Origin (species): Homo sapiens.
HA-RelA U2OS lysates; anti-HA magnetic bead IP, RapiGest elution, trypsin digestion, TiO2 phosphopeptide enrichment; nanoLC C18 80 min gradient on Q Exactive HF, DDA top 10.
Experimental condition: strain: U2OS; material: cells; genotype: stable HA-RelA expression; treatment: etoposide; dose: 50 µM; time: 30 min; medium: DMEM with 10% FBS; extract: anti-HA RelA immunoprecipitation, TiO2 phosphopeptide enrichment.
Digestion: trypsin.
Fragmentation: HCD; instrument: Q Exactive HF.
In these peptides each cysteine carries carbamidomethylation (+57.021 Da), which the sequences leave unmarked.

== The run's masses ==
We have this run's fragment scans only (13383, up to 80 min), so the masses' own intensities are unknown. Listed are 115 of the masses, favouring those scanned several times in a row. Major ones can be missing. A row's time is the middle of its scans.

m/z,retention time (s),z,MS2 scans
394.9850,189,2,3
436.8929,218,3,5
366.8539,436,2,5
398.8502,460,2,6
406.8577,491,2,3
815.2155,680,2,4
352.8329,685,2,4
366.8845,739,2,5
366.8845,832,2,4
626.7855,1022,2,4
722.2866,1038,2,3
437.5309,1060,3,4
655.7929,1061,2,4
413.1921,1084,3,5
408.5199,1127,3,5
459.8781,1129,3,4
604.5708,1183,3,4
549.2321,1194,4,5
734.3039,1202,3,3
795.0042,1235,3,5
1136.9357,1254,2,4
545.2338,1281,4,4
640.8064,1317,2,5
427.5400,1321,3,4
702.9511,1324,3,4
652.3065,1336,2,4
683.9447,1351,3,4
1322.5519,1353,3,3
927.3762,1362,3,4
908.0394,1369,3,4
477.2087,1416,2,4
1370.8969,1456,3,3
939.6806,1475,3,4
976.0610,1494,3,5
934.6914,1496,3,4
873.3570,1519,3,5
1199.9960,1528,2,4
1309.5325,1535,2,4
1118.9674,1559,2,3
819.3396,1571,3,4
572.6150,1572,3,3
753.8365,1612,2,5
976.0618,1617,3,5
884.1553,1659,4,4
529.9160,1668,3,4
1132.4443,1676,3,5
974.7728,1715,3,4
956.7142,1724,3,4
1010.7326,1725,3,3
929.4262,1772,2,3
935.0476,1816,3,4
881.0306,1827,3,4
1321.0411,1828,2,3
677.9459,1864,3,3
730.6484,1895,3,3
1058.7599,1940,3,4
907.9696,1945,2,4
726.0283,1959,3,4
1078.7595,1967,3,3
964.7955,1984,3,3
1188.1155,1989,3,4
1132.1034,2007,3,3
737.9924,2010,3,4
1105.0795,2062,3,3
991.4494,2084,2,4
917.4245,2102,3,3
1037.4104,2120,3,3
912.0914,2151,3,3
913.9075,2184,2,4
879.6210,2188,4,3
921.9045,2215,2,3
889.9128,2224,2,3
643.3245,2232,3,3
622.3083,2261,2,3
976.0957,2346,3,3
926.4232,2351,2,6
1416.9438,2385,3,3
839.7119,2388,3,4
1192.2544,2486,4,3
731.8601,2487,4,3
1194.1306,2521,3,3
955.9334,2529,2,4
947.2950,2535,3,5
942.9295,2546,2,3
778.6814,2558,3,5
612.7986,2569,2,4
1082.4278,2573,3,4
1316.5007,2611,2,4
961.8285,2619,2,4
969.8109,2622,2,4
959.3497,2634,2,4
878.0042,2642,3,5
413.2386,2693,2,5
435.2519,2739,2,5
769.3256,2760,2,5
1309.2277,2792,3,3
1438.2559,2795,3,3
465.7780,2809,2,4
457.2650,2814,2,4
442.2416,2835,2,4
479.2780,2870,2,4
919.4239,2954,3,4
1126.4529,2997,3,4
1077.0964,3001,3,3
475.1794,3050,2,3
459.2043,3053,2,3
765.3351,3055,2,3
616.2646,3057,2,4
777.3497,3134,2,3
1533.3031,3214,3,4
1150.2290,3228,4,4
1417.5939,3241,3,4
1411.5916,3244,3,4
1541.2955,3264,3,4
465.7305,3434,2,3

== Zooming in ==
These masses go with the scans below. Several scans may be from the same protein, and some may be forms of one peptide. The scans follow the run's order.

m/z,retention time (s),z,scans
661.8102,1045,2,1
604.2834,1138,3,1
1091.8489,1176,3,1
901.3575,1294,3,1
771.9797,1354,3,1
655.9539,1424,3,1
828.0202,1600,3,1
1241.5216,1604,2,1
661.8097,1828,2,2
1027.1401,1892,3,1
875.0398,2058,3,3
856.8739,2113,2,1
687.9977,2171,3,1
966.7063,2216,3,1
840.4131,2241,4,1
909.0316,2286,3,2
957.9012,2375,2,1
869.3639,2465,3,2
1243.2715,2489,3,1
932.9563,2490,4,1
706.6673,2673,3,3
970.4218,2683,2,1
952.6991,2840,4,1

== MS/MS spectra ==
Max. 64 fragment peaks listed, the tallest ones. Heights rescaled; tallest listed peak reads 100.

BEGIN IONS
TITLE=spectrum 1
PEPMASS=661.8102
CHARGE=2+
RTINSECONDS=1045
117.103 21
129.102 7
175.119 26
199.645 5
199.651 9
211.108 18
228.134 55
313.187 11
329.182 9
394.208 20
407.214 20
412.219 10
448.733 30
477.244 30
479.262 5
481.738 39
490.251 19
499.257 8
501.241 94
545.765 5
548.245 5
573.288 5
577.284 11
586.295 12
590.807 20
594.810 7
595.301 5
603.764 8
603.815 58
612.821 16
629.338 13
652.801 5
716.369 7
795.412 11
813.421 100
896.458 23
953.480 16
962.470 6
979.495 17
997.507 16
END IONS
Ranked matches:
* VQTT(ph)PSKPGGDR: firm
From: Cell division cycle protein 20 homolog (CDC20, Q12834)
Interpreted peaks: 175.12 (y(1)), 211.11 (b(2)-NH3), 228.13 (b(2)), 313.19 (internal PSK), 329.18 (b(3)), 407.21 (y(8)(2+)), 412.22 (b(4)-H3PO4), 448.73 (y(9)-H3PO4(2+)), 499.26 (y(10)-H3PO4(2+)), 501.24 (y(5)), 548.25 (y(10)(2+)), 603.76 (y(11)-NH3(2+)), 612.82 (precursor-H3PO4(2+)), 629.34 (y(6)), 652.80 (precursor-H2O(2+)), 716.37 (y(7)), 795.41 (y(8)-H2O), 813.42 (y(8)), 896.46 (y(9)-H3PO4), 997.51 (y(10)-H3PO4)

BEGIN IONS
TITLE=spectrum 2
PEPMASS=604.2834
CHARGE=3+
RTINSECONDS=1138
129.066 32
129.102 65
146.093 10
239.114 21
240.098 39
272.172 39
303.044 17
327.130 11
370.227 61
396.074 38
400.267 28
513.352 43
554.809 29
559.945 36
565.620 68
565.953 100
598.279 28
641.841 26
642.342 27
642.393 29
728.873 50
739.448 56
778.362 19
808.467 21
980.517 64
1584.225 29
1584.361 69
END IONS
Ranked matches:
* QQSSSSKGDS(ph)PELKPR: firm
From: Disabled homolog 2-interacting protein (DAB2IP, Q5VWQ8)
Interpreted peaks: 239.11 (b(2)-H2O), 240.10 (b(2)-NH3), 272.17 (y(2)), 327.13 (b(3)-NH3), 370.23 (y(6)(2+)), 400.27 (y(3)), 513.35 (y(4)), 554.81 (y(10)-H3PO4(2+)), 598.28 (precursor-H2O(3+)), 641.84 (y(12)-H3PO4(2+)), 642.34 (y(12)-H3PO4(2+) 13C), 642.39 (y(5)), 728.87 (y(14)-H3PO4(2+)), 739.45 (y(6)), 808.47 (y(7)-H3PO4), 980.52 (y(9)-H3PO4)

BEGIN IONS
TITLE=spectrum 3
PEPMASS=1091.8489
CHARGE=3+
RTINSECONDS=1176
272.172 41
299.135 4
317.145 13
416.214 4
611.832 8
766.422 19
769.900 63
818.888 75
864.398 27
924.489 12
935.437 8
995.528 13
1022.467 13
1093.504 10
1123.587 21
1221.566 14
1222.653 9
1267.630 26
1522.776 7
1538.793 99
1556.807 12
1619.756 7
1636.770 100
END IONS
Ranked matches: unidentified

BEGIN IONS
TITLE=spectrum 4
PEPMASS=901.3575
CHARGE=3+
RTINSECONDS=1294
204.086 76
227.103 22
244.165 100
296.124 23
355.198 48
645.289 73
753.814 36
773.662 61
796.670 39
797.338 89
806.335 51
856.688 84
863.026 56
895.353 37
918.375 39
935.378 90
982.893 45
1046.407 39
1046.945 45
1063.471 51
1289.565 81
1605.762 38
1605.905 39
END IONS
Ranked matches:
* ESS(ph)PEKEAEEGCPEKESEEGCPK: fair
* ES(ph)SPEKEAEEGCPEKESEEGCPK: speculative
From: 17S U2 SnRNP complex component HTATSF1 (HTATSF1, O43719)
Interpreted peaks for the leading candidate: 227.10 (internal PE), 244.17 (y(2)), 355.20 (internal PEK), 645.29 (y(11)(2+)), 753.81 (y(13)(2+)), 773.66 (y(20)(3+)), 806.34 (y(7)), 895.35 (precursor-H2O(3+)), 918.38 (y(16)(2+)), 935.38 (y(8)), 982.89 (y(17)(2+)), 1046.95 (y(18)(2+)), 1063.47 (y(9)), 1289.57 (y(11))

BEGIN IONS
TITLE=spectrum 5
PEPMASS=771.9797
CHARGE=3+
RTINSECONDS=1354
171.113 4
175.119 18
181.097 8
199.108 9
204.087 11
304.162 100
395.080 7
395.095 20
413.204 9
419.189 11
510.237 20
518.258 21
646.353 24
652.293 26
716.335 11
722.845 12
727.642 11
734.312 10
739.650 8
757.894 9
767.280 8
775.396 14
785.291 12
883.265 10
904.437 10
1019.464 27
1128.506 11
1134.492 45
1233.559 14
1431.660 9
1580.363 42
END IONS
Ranked matches:
* CTSHS(ph)ETPTVDDEEKVDER: speculative
* CTSHSET(ph)PTVDDEEKVDER: speculative
* CTS(ph)HSETPTVDDEEKVDER: speculative
* CT(ph)SHSETPTVDDEEKVDER: speculative
From: Supervillin (SVIL, O95425)
Interpreted peaks for the leading candidate: 171.11 (internal TP-CO), 175.12 (y(1)), 181.10 (internal TP-H2O), 199.11 (internal TP), 304.16 (y(2)), 413.20 (internal PTVD), 419.19 (y(3)), 510.24 (y(8)(2+)), 518.26 (y(4)), 646.35 (y(5)), 716.34 (y(12)(2+)), 775.40 (y(6)), 785.29 (b(7)-H3PO4), 883.27 (b(7)), 904.44 (y(7)), 1019.46 (y(8)), 1134.49 (y(9)), 1233.56 (y(10)), 1431.66 (y(12))

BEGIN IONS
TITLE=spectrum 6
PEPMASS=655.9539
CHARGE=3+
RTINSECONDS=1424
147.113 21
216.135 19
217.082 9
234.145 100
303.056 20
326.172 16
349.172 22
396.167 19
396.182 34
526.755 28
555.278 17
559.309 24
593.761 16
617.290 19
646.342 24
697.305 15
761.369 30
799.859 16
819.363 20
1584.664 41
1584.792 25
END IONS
Ranked matches:
* ESLKDSSS(ph)PGHDSPLDSK: tentative
* ESLKDSS(ph)SPGHDSPLDSK: speculative
* ESLKDS(ph)SSPGHDSPLDSK: speculative
From: Treslin (TICRR, Q7Z2Z1)
Interpreted peaks for the leading candidate: 147.11 (y(1)), 216.14 (y(2)-H2O), 217.08 (b(2)), 234.15 (y(2)), 326.17 (internal PLD), 349.17 (y(3)), 526.76 (y(10)(2+)), 555.28 (b(5)-H2O), 559.31 (y(5)), 646.34 (y(6)), 761.37 (y(7))

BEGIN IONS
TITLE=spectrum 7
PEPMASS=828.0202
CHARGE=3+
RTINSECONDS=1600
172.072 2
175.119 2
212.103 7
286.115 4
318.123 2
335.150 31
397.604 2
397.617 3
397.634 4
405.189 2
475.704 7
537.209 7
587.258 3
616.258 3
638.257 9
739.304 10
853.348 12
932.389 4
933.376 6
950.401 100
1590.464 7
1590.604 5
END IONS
Ranked matches:
* GNNFTANQNNDDNIPNTTSDCR: good
From: Zinc finger and BTB domain-containing protein 5 (ZBTB5, O15062)
Interpreted peaks: 172.07 (b(2)), 175.12 (y(1)), 212.10 (internal PN), 286.12 (b(3)), 318.12 (y(2)-NH3), 335.15 (y(2)), 475.70 (y(8)(2+)), 537.21 (y(4)), 587.26 (b(6)-H2O), 616.26 (internal PNTTSD), 638.26 (y(5)), 739.30 (y(6)), 853.35 (y(7)), 932.39 (y(8)-H2O), 933.38 (y(8)-NH3), 950.40 (y(8))

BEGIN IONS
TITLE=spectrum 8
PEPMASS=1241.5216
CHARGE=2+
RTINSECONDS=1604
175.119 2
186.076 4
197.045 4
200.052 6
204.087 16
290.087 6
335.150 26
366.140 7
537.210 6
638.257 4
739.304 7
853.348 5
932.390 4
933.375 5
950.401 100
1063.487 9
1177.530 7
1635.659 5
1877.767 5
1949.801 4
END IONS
The same neutral mass as scan 7, at another charge and at about the same time. Recurring here: that scan's y(1), y(2), y(4), y(5), y(6), y(7) and y(8).
Ranked matches:
* GNNFTANQNNDDNIPNTTSDCR: firm
From: Zinc finger and BTB domain-containing protein 5 (ZBTB5, O15062)
Interpreted peaks: 175.12 (y(1)), 335.15 (y(2)), 537.21 (y(4)), 638.26 (y(5)), 739.30 (y(6)), 853.35 (y(7)), 932.39 (y(8)-H2O), 933.38 (y(8)-NH3), 950.40 (y(8)), 1063.49 (y(9)), 1177.53 (y(10)), 1635.66 (y(14)), 1877.77 (y(16))

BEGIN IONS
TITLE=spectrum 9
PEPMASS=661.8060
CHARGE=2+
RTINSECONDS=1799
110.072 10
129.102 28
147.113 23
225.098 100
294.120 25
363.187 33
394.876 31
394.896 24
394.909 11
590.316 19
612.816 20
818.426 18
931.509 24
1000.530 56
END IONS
Ranked matches:
* SHS(ph)LDLNISEK: firm
From: E3 ubiquitin-protein ligase RNF180 (RNF180, Q86T96)
Interpreted peaks: 110.07 (H immonium), 129.10 (y(1)-H2O), 147.11 (y(1)), 225.10 (b(2)), 294.12 (b(3)-H3PO4), 363.19 (y(3)), 590.32 (y(5)), 612.82 (precursor-H3PO4(2+)), 818.43 (y(7)), 931.51 (y(8)), 1000.53 (y(9)-H3PO4)

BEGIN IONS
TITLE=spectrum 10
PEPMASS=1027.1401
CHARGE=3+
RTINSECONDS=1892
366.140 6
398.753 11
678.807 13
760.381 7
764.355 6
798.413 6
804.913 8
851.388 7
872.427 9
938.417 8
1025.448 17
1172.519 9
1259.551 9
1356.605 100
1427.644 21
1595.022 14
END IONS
Ranked matches:
* SS(ph)PKEELHPAAPSQLAPSFSSSSSSSSGPR: tentative
* S(ph)SPKEELHPAAPSQLAPSFSSSSSSSSGPR: speculative
* SSPKEELHPAAPS(ph)QLAPSFSSSSSSSSGPR: speculative
From: Signal-induced proliferation-associated 1-like protein 1 (SIPA1L1, O43166)
Interpreted peaks for the leading candidate: 678.81 (y(14)(2+)), 764.36 (y(8)), 851.39 (y(9)), 938.42 (y(10)), 1025.45 (y(11)), 1172.52 (y(12)), 1259.55 (y(13)), 1356.61 (y(14)), 1427.64 (y(15))

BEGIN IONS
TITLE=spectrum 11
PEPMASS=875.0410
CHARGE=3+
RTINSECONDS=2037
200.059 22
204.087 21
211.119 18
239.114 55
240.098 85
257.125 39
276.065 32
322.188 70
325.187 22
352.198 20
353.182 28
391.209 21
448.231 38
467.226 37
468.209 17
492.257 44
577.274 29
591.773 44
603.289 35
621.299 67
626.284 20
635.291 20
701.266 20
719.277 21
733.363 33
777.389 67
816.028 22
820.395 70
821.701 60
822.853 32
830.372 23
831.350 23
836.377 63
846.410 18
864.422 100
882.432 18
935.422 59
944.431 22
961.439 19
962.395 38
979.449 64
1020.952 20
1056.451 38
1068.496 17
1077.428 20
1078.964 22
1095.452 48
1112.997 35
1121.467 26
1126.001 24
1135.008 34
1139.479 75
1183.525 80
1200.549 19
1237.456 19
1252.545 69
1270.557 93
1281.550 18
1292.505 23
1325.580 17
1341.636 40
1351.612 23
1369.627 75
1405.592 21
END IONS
Ranked matches:
* QQIDELRDSDSVCDSGVETS(ph)FR: firm
From: Nuclear factor NF-kappa-B p105 subunit (NFKB1, P19838)
Interpreted peaks: 239.11 (b(2)-H2O), 240.10 (b(2)-NH3), 257.13 (b(2)), 276.07 (internal CD), 322.19 (y(2)), 352.20 (b(3)-H2O), 353.18 (b(3)-NH3), 391.21 (y(3)-H3PO4), 467.23 (b(4)-H2O), 468.21 (b(4)-NH3), 492.26 (y(4)-H3PO4), 591.77 (b(10)-H2O(2+)), 621.30 (y(5)-H3PO4), 635.29 (b(11)-H2O(2+)), 701.27 (y(5)-H2O), 719.28 (y(5)), 777.39 (y(7)-H3PO4), 831.35 (b(14)(2+)), 864.42 (y(8)-H3PO4), 962.40 (y(8)), 979.45 (y(9)-H3PO4), 1020.95 (y(18)-H3PO4(2+)), 1068.50 (b(9)-NH3), 1077.43 (y(9)), 1135.01 (y(20)-H3PO4(2+)), 1139.48 (y(10)-H3PO4), 1183.53 (b(10)-NH3), 1200.55 (b(10)), 1237.46 (y(10)), 1270.56 (b(11)-NH3), 1325.58 (y(12)-H3PO4), 1369.63 (b(12)-NH3)

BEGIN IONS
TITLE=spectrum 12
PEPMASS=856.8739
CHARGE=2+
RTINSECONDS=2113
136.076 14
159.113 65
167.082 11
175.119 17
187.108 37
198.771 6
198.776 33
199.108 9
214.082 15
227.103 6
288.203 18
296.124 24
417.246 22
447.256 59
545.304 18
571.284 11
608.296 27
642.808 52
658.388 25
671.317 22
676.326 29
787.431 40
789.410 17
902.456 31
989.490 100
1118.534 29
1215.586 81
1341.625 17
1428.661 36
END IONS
Ranked matches:
* SVSGS(ph)PESDELQELR: firm
From: Treslin (TICRR, Q7Z2Z1)
Interpreted peaks: 159.11 (a(2)), 175.12 (y(1)), 187.11 (b(2)), 199.11 (internal PE-CO), 227.10 (internal PE), 288.20 (y(2)), 417.25 (y(3)), 545.30 (y(4)), 608.30 (y(10)(2+)), 642.81 (y(11)-H3PO4(2+)), 658.39 (y(5)), 671.32 (y(12)-H3PO4(2+)), 787.43 (y(6)), 902.46 (y(7)), 989.49 (y(8)), 1118.53 (y(9)), 1215.59 (y(10)), 1341.63 (y(12)-H3PO4), 1428.66 (y(13)-H3PO4)

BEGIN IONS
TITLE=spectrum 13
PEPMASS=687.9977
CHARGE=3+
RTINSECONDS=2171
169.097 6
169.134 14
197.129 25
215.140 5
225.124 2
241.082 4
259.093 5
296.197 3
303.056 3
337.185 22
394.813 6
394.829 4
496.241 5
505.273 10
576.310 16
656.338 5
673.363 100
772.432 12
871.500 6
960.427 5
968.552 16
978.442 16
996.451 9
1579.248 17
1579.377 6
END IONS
Ranked matches:
* ELEEVS(ph)PETPVVPATTQR: fair
* ELEEVSPET(ph)PVVPATTQR: speculative
From: Plectin (PLEC, Q15149)
Interpreted peaks for the leading candidate: 169.10 (internal PA), 169.13 (internal PV-CO), 197.13 (internal PV), 215.14 (a(2)), 225.12 (b(2)-H2O), 241.08 (internal EE-H2O), 259.09 (internal EE), 296.20 (internal PVV), 337.19 (y(6)(2+)), 505.27 (y(4)), 576.31 (y(5)), 656.34 (y(6)-NH3), 673.36 (y(6)), 772.43 (y(7)), 871.50 (y(8)), 968.55 (y(9)), 996.45 (b(9)-H3PO4)

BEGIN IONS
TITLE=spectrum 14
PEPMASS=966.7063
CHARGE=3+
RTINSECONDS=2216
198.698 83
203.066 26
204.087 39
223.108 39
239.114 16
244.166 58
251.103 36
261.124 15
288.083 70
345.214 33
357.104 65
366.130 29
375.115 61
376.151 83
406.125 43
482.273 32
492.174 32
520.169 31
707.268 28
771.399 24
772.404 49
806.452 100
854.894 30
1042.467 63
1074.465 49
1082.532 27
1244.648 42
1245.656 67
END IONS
Ranked matches:
* DGDSYDPYDFS(ph)DTEEEM(ox)PQVHTPK: tentative
* DGDSYDPYDFSDT(ph)EEEM(ox)PQVHTPK: speculative
From: DNA replication licensing factor MCM3 (MCM3, P25205)
Interpreted peaks for the leading candidate: 203.07 (internal DS), 223.11 (internal SY-CO), 239.11 (internal HT), 244.17 (y(2)), 251.10 (internal SY), 261.12 (internal PY), 288.08 (b(3)), 345.21 (y(3)), 357.10 (b(4)-H2O), 366.13 (internal DSY), 375.12 (b(4)), 376.15 (internal YDP), 406.13 (internal EEM(ox)), 482.27 (y(4)), 520.17 (b(5)-H2O), 806.45 (y(7)), 1074.47 (y(18)-H3PO4(2+)), 1082.53 (y(9))

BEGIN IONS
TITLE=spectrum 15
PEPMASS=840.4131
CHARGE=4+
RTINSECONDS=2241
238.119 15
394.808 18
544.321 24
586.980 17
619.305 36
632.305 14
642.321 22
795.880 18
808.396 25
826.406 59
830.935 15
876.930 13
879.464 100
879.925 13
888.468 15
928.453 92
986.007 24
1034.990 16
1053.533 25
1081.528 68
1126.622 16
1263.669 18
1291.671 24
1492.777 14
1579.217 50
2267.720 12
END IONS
Ranked matches:
* EAGSRDPLPSAPLPDPPAPAES(ph)PKELDLGAQR: good
From: Centromere protein V-like protein 3 (CENPVL3, A0A0U1RRI6)
Interpreted peaks: 544.32 (y(5)), 619.31 (y(17)(3+)), 642.32 (y(6)-NH3), 795.88 (y(14)(2+)), 808.40 (b(8)-H2O), 826.41 (b(8)), 830.94 (y(16)-H3PO4(2+)), 879.46 (y(17)-H3PO4(2+)), 879.93 (y(16)(2+)), 928.45 (y(17)(2+)), 1053.53 (y(30)(3+)), 1081.53 (b(11)), 1126.62 (y(10)), 1263.67 (a(13)), 1291.67 (b(13)), 1492.78 (y(14)-H3PO4)

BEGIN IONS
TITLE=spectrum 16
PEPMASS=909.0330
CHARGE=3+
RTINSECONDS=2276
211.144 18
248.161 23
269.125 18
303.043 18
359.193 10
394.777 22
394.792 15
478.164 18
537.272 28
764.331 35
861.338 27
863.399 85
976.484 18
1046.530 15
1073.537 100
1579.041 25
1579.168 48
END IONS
Ranked matches:
* (ac)-AAPEEHDS(ph)PTEAS(ph)QPIVEEEETK: tentative
* (ac)-AAPEEHDS(ph)PT(ph)EASQPIVEEEETK: speculative
From: Probable ATP-dependent RNA helicase DDX47 (DDX47, Q9H0S4)
Interpreted peaks for the leading candidate: 211.14 (internal PI), 248.16 (y(2)), 359.19 (y(3)-H2O), 537.27 (y(9)(2+)), 764.33 (y(6)), 861.34 (b(8)-H3PO4), 863.40 (y(7)), 976.48 (y(8)), 1073.54 (y(9))

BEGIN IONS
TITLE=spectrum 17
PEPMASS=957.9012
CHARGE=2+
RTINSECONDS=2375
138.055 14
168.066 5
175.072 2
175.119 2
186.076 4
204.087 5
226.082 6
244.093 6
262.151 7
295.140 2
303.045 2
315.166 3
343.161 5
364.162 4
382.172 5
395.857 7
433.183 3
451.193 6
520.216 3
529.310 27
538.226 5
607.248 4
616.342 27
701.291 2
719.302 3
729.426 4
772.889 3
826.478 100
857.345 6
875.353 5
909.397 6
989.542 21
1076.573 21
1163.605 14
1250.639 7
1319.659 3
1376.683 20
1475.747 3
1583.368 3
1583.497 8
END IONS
Ranked matches:
* SSS(ph)VGS(ph)SSSYPISPAVSR: good
* SS(ph)SVGS(ph)SSSYPISPAVSR: speculative
* S(ph)SSVGS(ph)SSSYPISPAVSR: speculative
From: Plectin (PLEC, Q15149)
Interpreted peaks for the leading candidate: 175.07 (b(2)), 175.12 (y(1)), 244.09 (b(3)-H3PO4), 262.15 (y(2)), 343.16 (b(4)-H3PO4), 529.31 (y(5)), 616.34 (y(6)), 729.43 (y(7)), 826.48 (y(8)), 989.54 (y(9)), 1076.57 (y(10)), 1163.61 (y(11)), 1250.64 (y(12)), 1319.66 (y(13)-H3PO4), 1376.68 (y(14)-H3PO4), 1475.75 (y(15)-H3PO4)

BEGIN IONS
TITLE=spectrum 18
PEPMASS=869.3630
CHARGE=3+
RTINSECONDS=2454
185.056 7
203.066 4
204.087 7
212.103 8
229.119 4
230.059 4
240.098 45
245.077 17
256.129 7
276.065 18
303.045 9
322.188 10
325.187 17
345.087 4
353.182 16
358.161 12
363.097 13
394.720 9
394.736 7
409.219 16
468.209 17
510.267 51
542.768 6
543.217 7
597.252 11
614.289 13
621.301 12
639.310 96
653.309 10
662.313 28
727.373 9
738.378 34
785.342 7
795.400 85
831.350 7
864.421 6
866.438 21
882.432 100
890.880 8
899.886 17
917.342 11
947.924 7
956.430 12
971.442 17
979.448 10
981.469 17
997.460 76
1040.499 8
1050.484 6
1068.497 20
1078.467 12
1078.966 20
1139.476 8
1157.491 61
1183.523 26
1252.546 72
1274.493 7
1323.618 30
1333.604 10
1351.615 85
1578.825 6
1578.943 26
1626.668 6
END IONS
Compared with scan 11, this peptide measures about 17.03 Da lighter. Shared peaks include that scan's y(2). Moved by the same mass: that scan's b(2) to 240.10, b(10) to 1183.52.
Ranked matches:
* (pyro)-QQIDELRDSDS(ph)VCDSGVETSFR: firm
From: Nuclear factor NF-kappa-B p105 subunit (NFKB1, P19838)
Interpreted peaks: 185.06 (internal DS-H2O), 203.07 (internal DS), 212.10 (a(2)), 229.12 (internal ID), 240.10 (b(2)), 245.08 (internal DE), 276.07 (internal CD), 322.19 (y(2)), 325.19 (a(3)), 345.09 (internal CDS-H2O), 353.18 (b(3)), 358.16 (internal IDE), 363.10 (internal CDS), 409.22 (y(3)), 468.21 (b(4)), 510.27 (y(4)), 597.25 (b(5)), 621.30 (y(5)-H2O), 639.31 (y(5)), 738.38 (y(6)), 795.40 (y(7)), 864.42 (y(8)-H2O), 866.44 (b(7)), 882.43 (y(8)), 899.89 (y(16)-H3PO4(2+)), 956.43 (y(17)-H3PO4(2+)), 979.45 (y(9)-H2O), 981.47 (b(8)), 997.46 (y(9)), 1040.50 (a(9)), 1050.48 (b(9)-H2O), 1068.50 (b(9)), 1078.47 (y(19)-H3PO4(2+)), 1078.97 (y(19)-H3PO4(2+) 13C), 1139.48 (y(10)-H2O), 1157.49 (y(10)), 1183.52 (b(10)), 1252.55 (b(11)-H3PO4), 1351.62 (b(12)-H3PO4), 1626.67 (b(14)-H3PO4)

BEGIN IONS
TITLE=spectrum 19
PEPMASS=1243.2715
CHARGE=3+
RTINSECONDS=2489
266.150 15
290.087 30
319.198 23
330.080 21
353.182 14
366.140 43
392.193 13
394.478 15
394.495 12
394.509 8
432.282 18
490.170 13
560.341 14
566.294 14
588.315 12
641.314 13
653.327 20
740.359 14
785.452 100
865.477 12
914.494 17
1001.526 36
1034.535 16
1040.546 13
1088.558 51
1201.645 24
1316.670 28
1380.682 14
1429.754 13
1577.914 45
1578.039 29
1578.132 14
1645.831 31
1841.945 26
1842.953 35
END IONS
Ranked matches:
* LVSPPASAAASSPSSSPS(ph)PQPVSELDLSSEPQQLTAK: speculative
* LVSPPASAAASSPSSS(ph)PSPQPVSELDLSSEPQQLTAK: speculative
* LVSPPASAAASS(ph)PSSSPSPQPVSELDLSSEPQQLTAK: speculative
* LVSPPASAAASSPSS(ph)SPSPQPVSELDLSSEPQQLTAK: speculative
From: Isoform 2 of Protein LSM14 homolog B (LSM14B, Q9BX40-2) (or a close relative), if the peptide is right
Interpreted peaks for the leading candidate: 266.15 (internal PPA), 319.20 (y(3)), 353.18 (internal SPPA), 432.28 (y(4)), 490.17 (internal PS(ph)PQ), 560.34 (y(5)), 641.31 (internal PVSELD), 785.45 (y(7)), 865.48 (b(10)), 914.49 (y(8)), 1001.53 (y(9)), 1088.56 (y(10)), 1201.65 (y(11)), 1316.67 (y(12)), 1429.75 (y(13)), 1645.83 (y(15)), 1841.95 (y(17)), 1842.95 (y(17) 13C)

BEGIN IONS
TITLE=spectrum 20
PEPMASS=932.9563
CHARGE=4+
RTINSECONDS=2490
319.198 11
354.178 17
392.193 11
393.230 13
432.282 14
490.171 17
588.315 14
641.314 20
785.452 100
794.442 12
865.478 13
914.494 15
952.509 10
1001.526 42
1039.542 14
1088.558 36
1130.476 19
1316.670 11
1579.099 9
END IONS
Ranked matches:
* LVSPPASAAASSPSSSPS(ph)PQPVSELDLSSEPQQLTAK picked at isotope +1: speculative
* LVSPPASAAASSPSSS(ph)PSPQPVSELDLSSEPQQLTAK picked at isotope +1: speculative
* LVSPPASAAASSPSSSPSPQPVS(ph)ELDLSSEPQQLTAK picked at isotope +1: speculative
* LVSPPASAAASSPSS(ph)SPSPQPVSELDLSSEPQQLTAK picked at isotope +1: speculative
From: Isoform 2 of Protein LSM14 homolog B (LSM14B, Q9BX40-2) (or a close relative), if the peptide is right
Interpreted peaks for the leading candidate: 319.20 (y(3)), 354.18 (internal PQQ), 393.23 (y(7)(2+)), 432.28 (y(4)), 490.17 (internal PS(ph)PQ), 641.31 (internal PVSELD), 785.45 (y(7)), 794.44 (b(9)), 865.48 (b(10)), 914.49 (y(8)), 952.51 (b(11)), 1001.53 (y(9)), 1039.54 (b(12)), 1088.56 (y(10)), 1316.67 (y(12))

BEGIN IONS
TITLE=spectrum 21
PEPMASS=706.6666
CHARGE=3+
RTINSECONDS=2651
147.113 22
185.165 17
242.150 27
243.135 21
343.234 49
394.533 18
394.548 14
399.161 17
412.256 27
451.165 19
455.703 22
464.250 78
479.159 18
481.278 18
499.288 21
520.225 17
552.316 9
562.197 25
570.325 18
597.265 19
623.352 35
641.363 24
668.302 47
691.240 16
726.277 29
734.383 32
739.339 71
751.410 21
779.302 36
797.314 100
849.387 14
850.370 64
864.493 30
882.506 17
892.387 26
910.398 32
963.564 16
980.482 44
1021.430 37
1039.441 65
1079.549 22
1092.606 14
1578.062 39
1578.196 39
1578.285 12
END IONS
Ranked matches:
* QM(ox)GYTEAIEVIQAASS(ph)PVK: firm
From: Nuclear factor NF-kappa-B p105 subunit (NFKB1, P19838)
Interpreted peaks: 147.11 (y(1)), 242.15 (internal IQ), 243.14 (internal IE), 343.23 (y(3)), 412.26 (y(4)-H3PO4), 479.16 (b(4)-NH3), 499.29 (y(5)-H3PO4), 570.33 (y(6)-H3PO4), 597.27 (y(5)), 641.36 (y(7)-H3PO4), 668.30 (y(6)), 726.28 (b(6)), 739.34 (y(7)), 779.30 (b(7)-H2O), 797.31 (b(7)), 849.39 (y(8)-H2O), 850.37 (y(8)-NH3), 882.51 (y(9)-H3PO4), 892.39 (b(8)-H2O), 910.40 (b(8)), 980.48 (y(9)), 1021.43 (b(9)-H2O), 1039.44 (b(9)), 1079.55 (y(10))

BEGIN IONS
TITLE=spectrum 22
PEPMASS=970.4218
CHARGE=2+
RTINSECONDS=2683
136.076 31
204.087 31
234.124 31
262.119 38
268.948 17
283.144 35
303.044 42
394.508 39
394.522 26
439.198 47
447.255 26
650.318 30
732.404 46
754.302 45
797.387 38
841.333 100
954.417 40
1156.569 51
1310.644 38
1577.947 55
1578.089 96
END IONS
Ranked matches:
* NFSNS(ph)PGPYVFCITEK: fair
* NFS(ph)NSPGPYVFCITEK: speculative
From: Zinc finger and BTB domain-containing protein 38 (ZBTB38, Q8NAP3)
Interpreted peaks for the leading candidate: 136.08 (Y immonium), 234.12 (a(2)), 262.12 (b(2)), 650.32 (y(5)), 797.39 (y(6)), 1156.57 (y(9)), 1310.64 (y(11))

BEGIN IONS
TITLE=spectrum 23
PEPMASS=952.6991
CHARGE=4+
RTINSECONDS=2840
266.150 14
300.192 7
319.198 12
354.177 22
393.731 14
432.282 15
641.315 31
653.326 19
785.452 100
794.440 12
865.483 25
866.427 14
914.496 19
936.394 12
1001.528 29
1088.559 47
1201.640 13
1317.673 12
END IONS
Ranked matches:
* LVSPPASAAASS(ph)PSSSPS(ph)PQPVSELDLSSEPQQLTAK: speculative
* LVSPPASAAASS(ph)PSSS(ph)PSPQPVSELDLSSEPQQLTAK: speculative
* LVSPPASAAASSPSSS(ph)PS(ph)PQPVSELDLSSEPQQLTAK: speculative
* LVSPPASAAASS(ph)PSSSPSPQPVS(ph)ELDLSSEPQQLTAK: speculative
From: Isoform 2 of Protein LSM14 homolog B (LSM14B, Q9BX40-2) (or a close relative), if the peptide is right
Interpreted peaks for the leading candidate: 266.15 (internal PPA), 300.19 (b(3)), 319.20 (y(3)), 354.18 (internal PQQ), 432.28 (y(4)), 641.32 (internal PVSELD), 785.45 (y(7)), 794.44 (b(9)), 865.48 (b(10)), 914.50 (y(8)), 1001.53 (y(9)), 1088.56 (y(10)), 1201.64 (y(11))

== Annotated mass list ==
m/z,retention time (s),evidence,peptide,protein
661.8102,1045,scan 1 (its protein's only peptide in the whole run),VQTT(ph)PSKPGGDR,CDC20 (rests on one peptide)
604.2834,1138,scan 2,QQSSSSKGDS(ph)PELKPR,DAB2IP
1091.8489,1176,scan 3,unknown,-
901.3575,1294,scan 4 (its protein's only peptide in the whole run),ESS(ph)PEKEAEEGCPEKESEEGCPK (site uncertain),HTATSF1 (rests on one peptide)
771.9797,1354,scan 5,CTSHS(ph)ETPTVDDEEKVDER (site uncertain),SVIL
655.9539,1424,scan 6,ESLKDSSS(ph)PGHDSPLDSK (site uncertain),TICRR
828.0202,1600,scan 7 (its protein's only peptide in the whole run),GNNFTANQNNDDNIPNTTSDCR,ZBTB5 (rests on one peptide)
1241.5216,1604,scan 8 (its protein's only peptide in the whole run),GNNFTANQNNDDNIPNTTSDCR,ZBTB5 (rests on one peptide)
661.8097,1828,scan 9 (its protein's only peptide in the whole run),SHS(ph)LDLNISEK,RNF180 (rests on one peptide)
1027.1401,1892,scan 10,SS(ph)PKEELHPAAPSQLAPSFSSSSSSSSGPR (site uncertain),SIPA1L1
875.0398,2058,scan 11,QQIDELRDSDSVCDSGVETS(ph)FR,NFKB1
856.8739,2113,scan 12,SVSGS(ph)PESDELQELR,TICRR
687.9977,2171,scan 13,ELEEVS(ph)PETPVVPATTQR (site uncertain),PLEC
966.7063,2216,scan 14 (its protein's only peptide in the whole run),DGDSYDPYDFS(ph)DTEEEM(ox)PQVHTPK (site uncertain),MCM3 (rests on one peptide)
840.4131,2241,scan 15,EAGSRDPLPSAPLPDPPAPAES(ph)PKELDLGAQR,CENPVL3
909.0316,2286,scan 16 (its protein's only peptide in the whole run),(ac)-AAPEEHDS(ph)PTEAS(ph)QPIVEEEETK (site uncertain),DDX47 (rests on one peptide)
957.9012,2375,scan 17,SSS(ph)VGS(ph)SSSYPISPAVSR (site uncertain),PLEC
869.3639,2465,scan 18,(pyro)-QQIDELRDSDS(ph)VCDSGVETSFR,NFKB1
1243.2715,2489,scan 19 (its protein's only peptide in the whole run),LVSPPASAAASSPSSSPS(ph)PQPVSELDLSSEPQQLTAK (only a guess),"LSM14B (or a close relative), if the peptide is right (rests on one peptide)"
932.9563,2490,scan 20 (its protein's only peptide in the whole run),LVSPPASAAASSPSSSPS(ph)PQPVSELDLSSEPQQLTAK picked at isotope +1 (only a guess),"LSM14B (or a close relative), if the peptide is right (rests on one peptide)"
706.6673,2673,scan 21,QM(ox)GYTEAIEVIQAASS(ph)PVK,NFKB1
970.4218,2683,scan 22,NFSNS(ph)PGPYVFCITEK (site uncertain),ZBTB38
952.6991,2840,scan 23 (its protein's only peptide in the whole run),LVSPPASAAASS(ph)PSSSPS(ph)PQPVSELDLSSEPQQLTAK (only a guess),"LSM14B (or a close relative), if the peptide is right (rests on one peptide)"

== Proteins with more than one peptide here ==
- Scans 6 and 12: 2 peptides of Treslin (TICRR, Q7Z2Z1). These scans cover residues 834-848 and 1155-1172 of its 1910 residues.
- Scans 11, 18 and 21: 2 peptides of Nuclear factor NF-kappa-B p105 subunit (NFKB1, P19838). These scans cover residues 878-896 and 913-934 of its 968 residues.
- Scans 13 and 17: 2 peptides of Plectin (PLEC, Q15149). These scans cover residues 144-161 and 4384-4401 of its 4684 residues.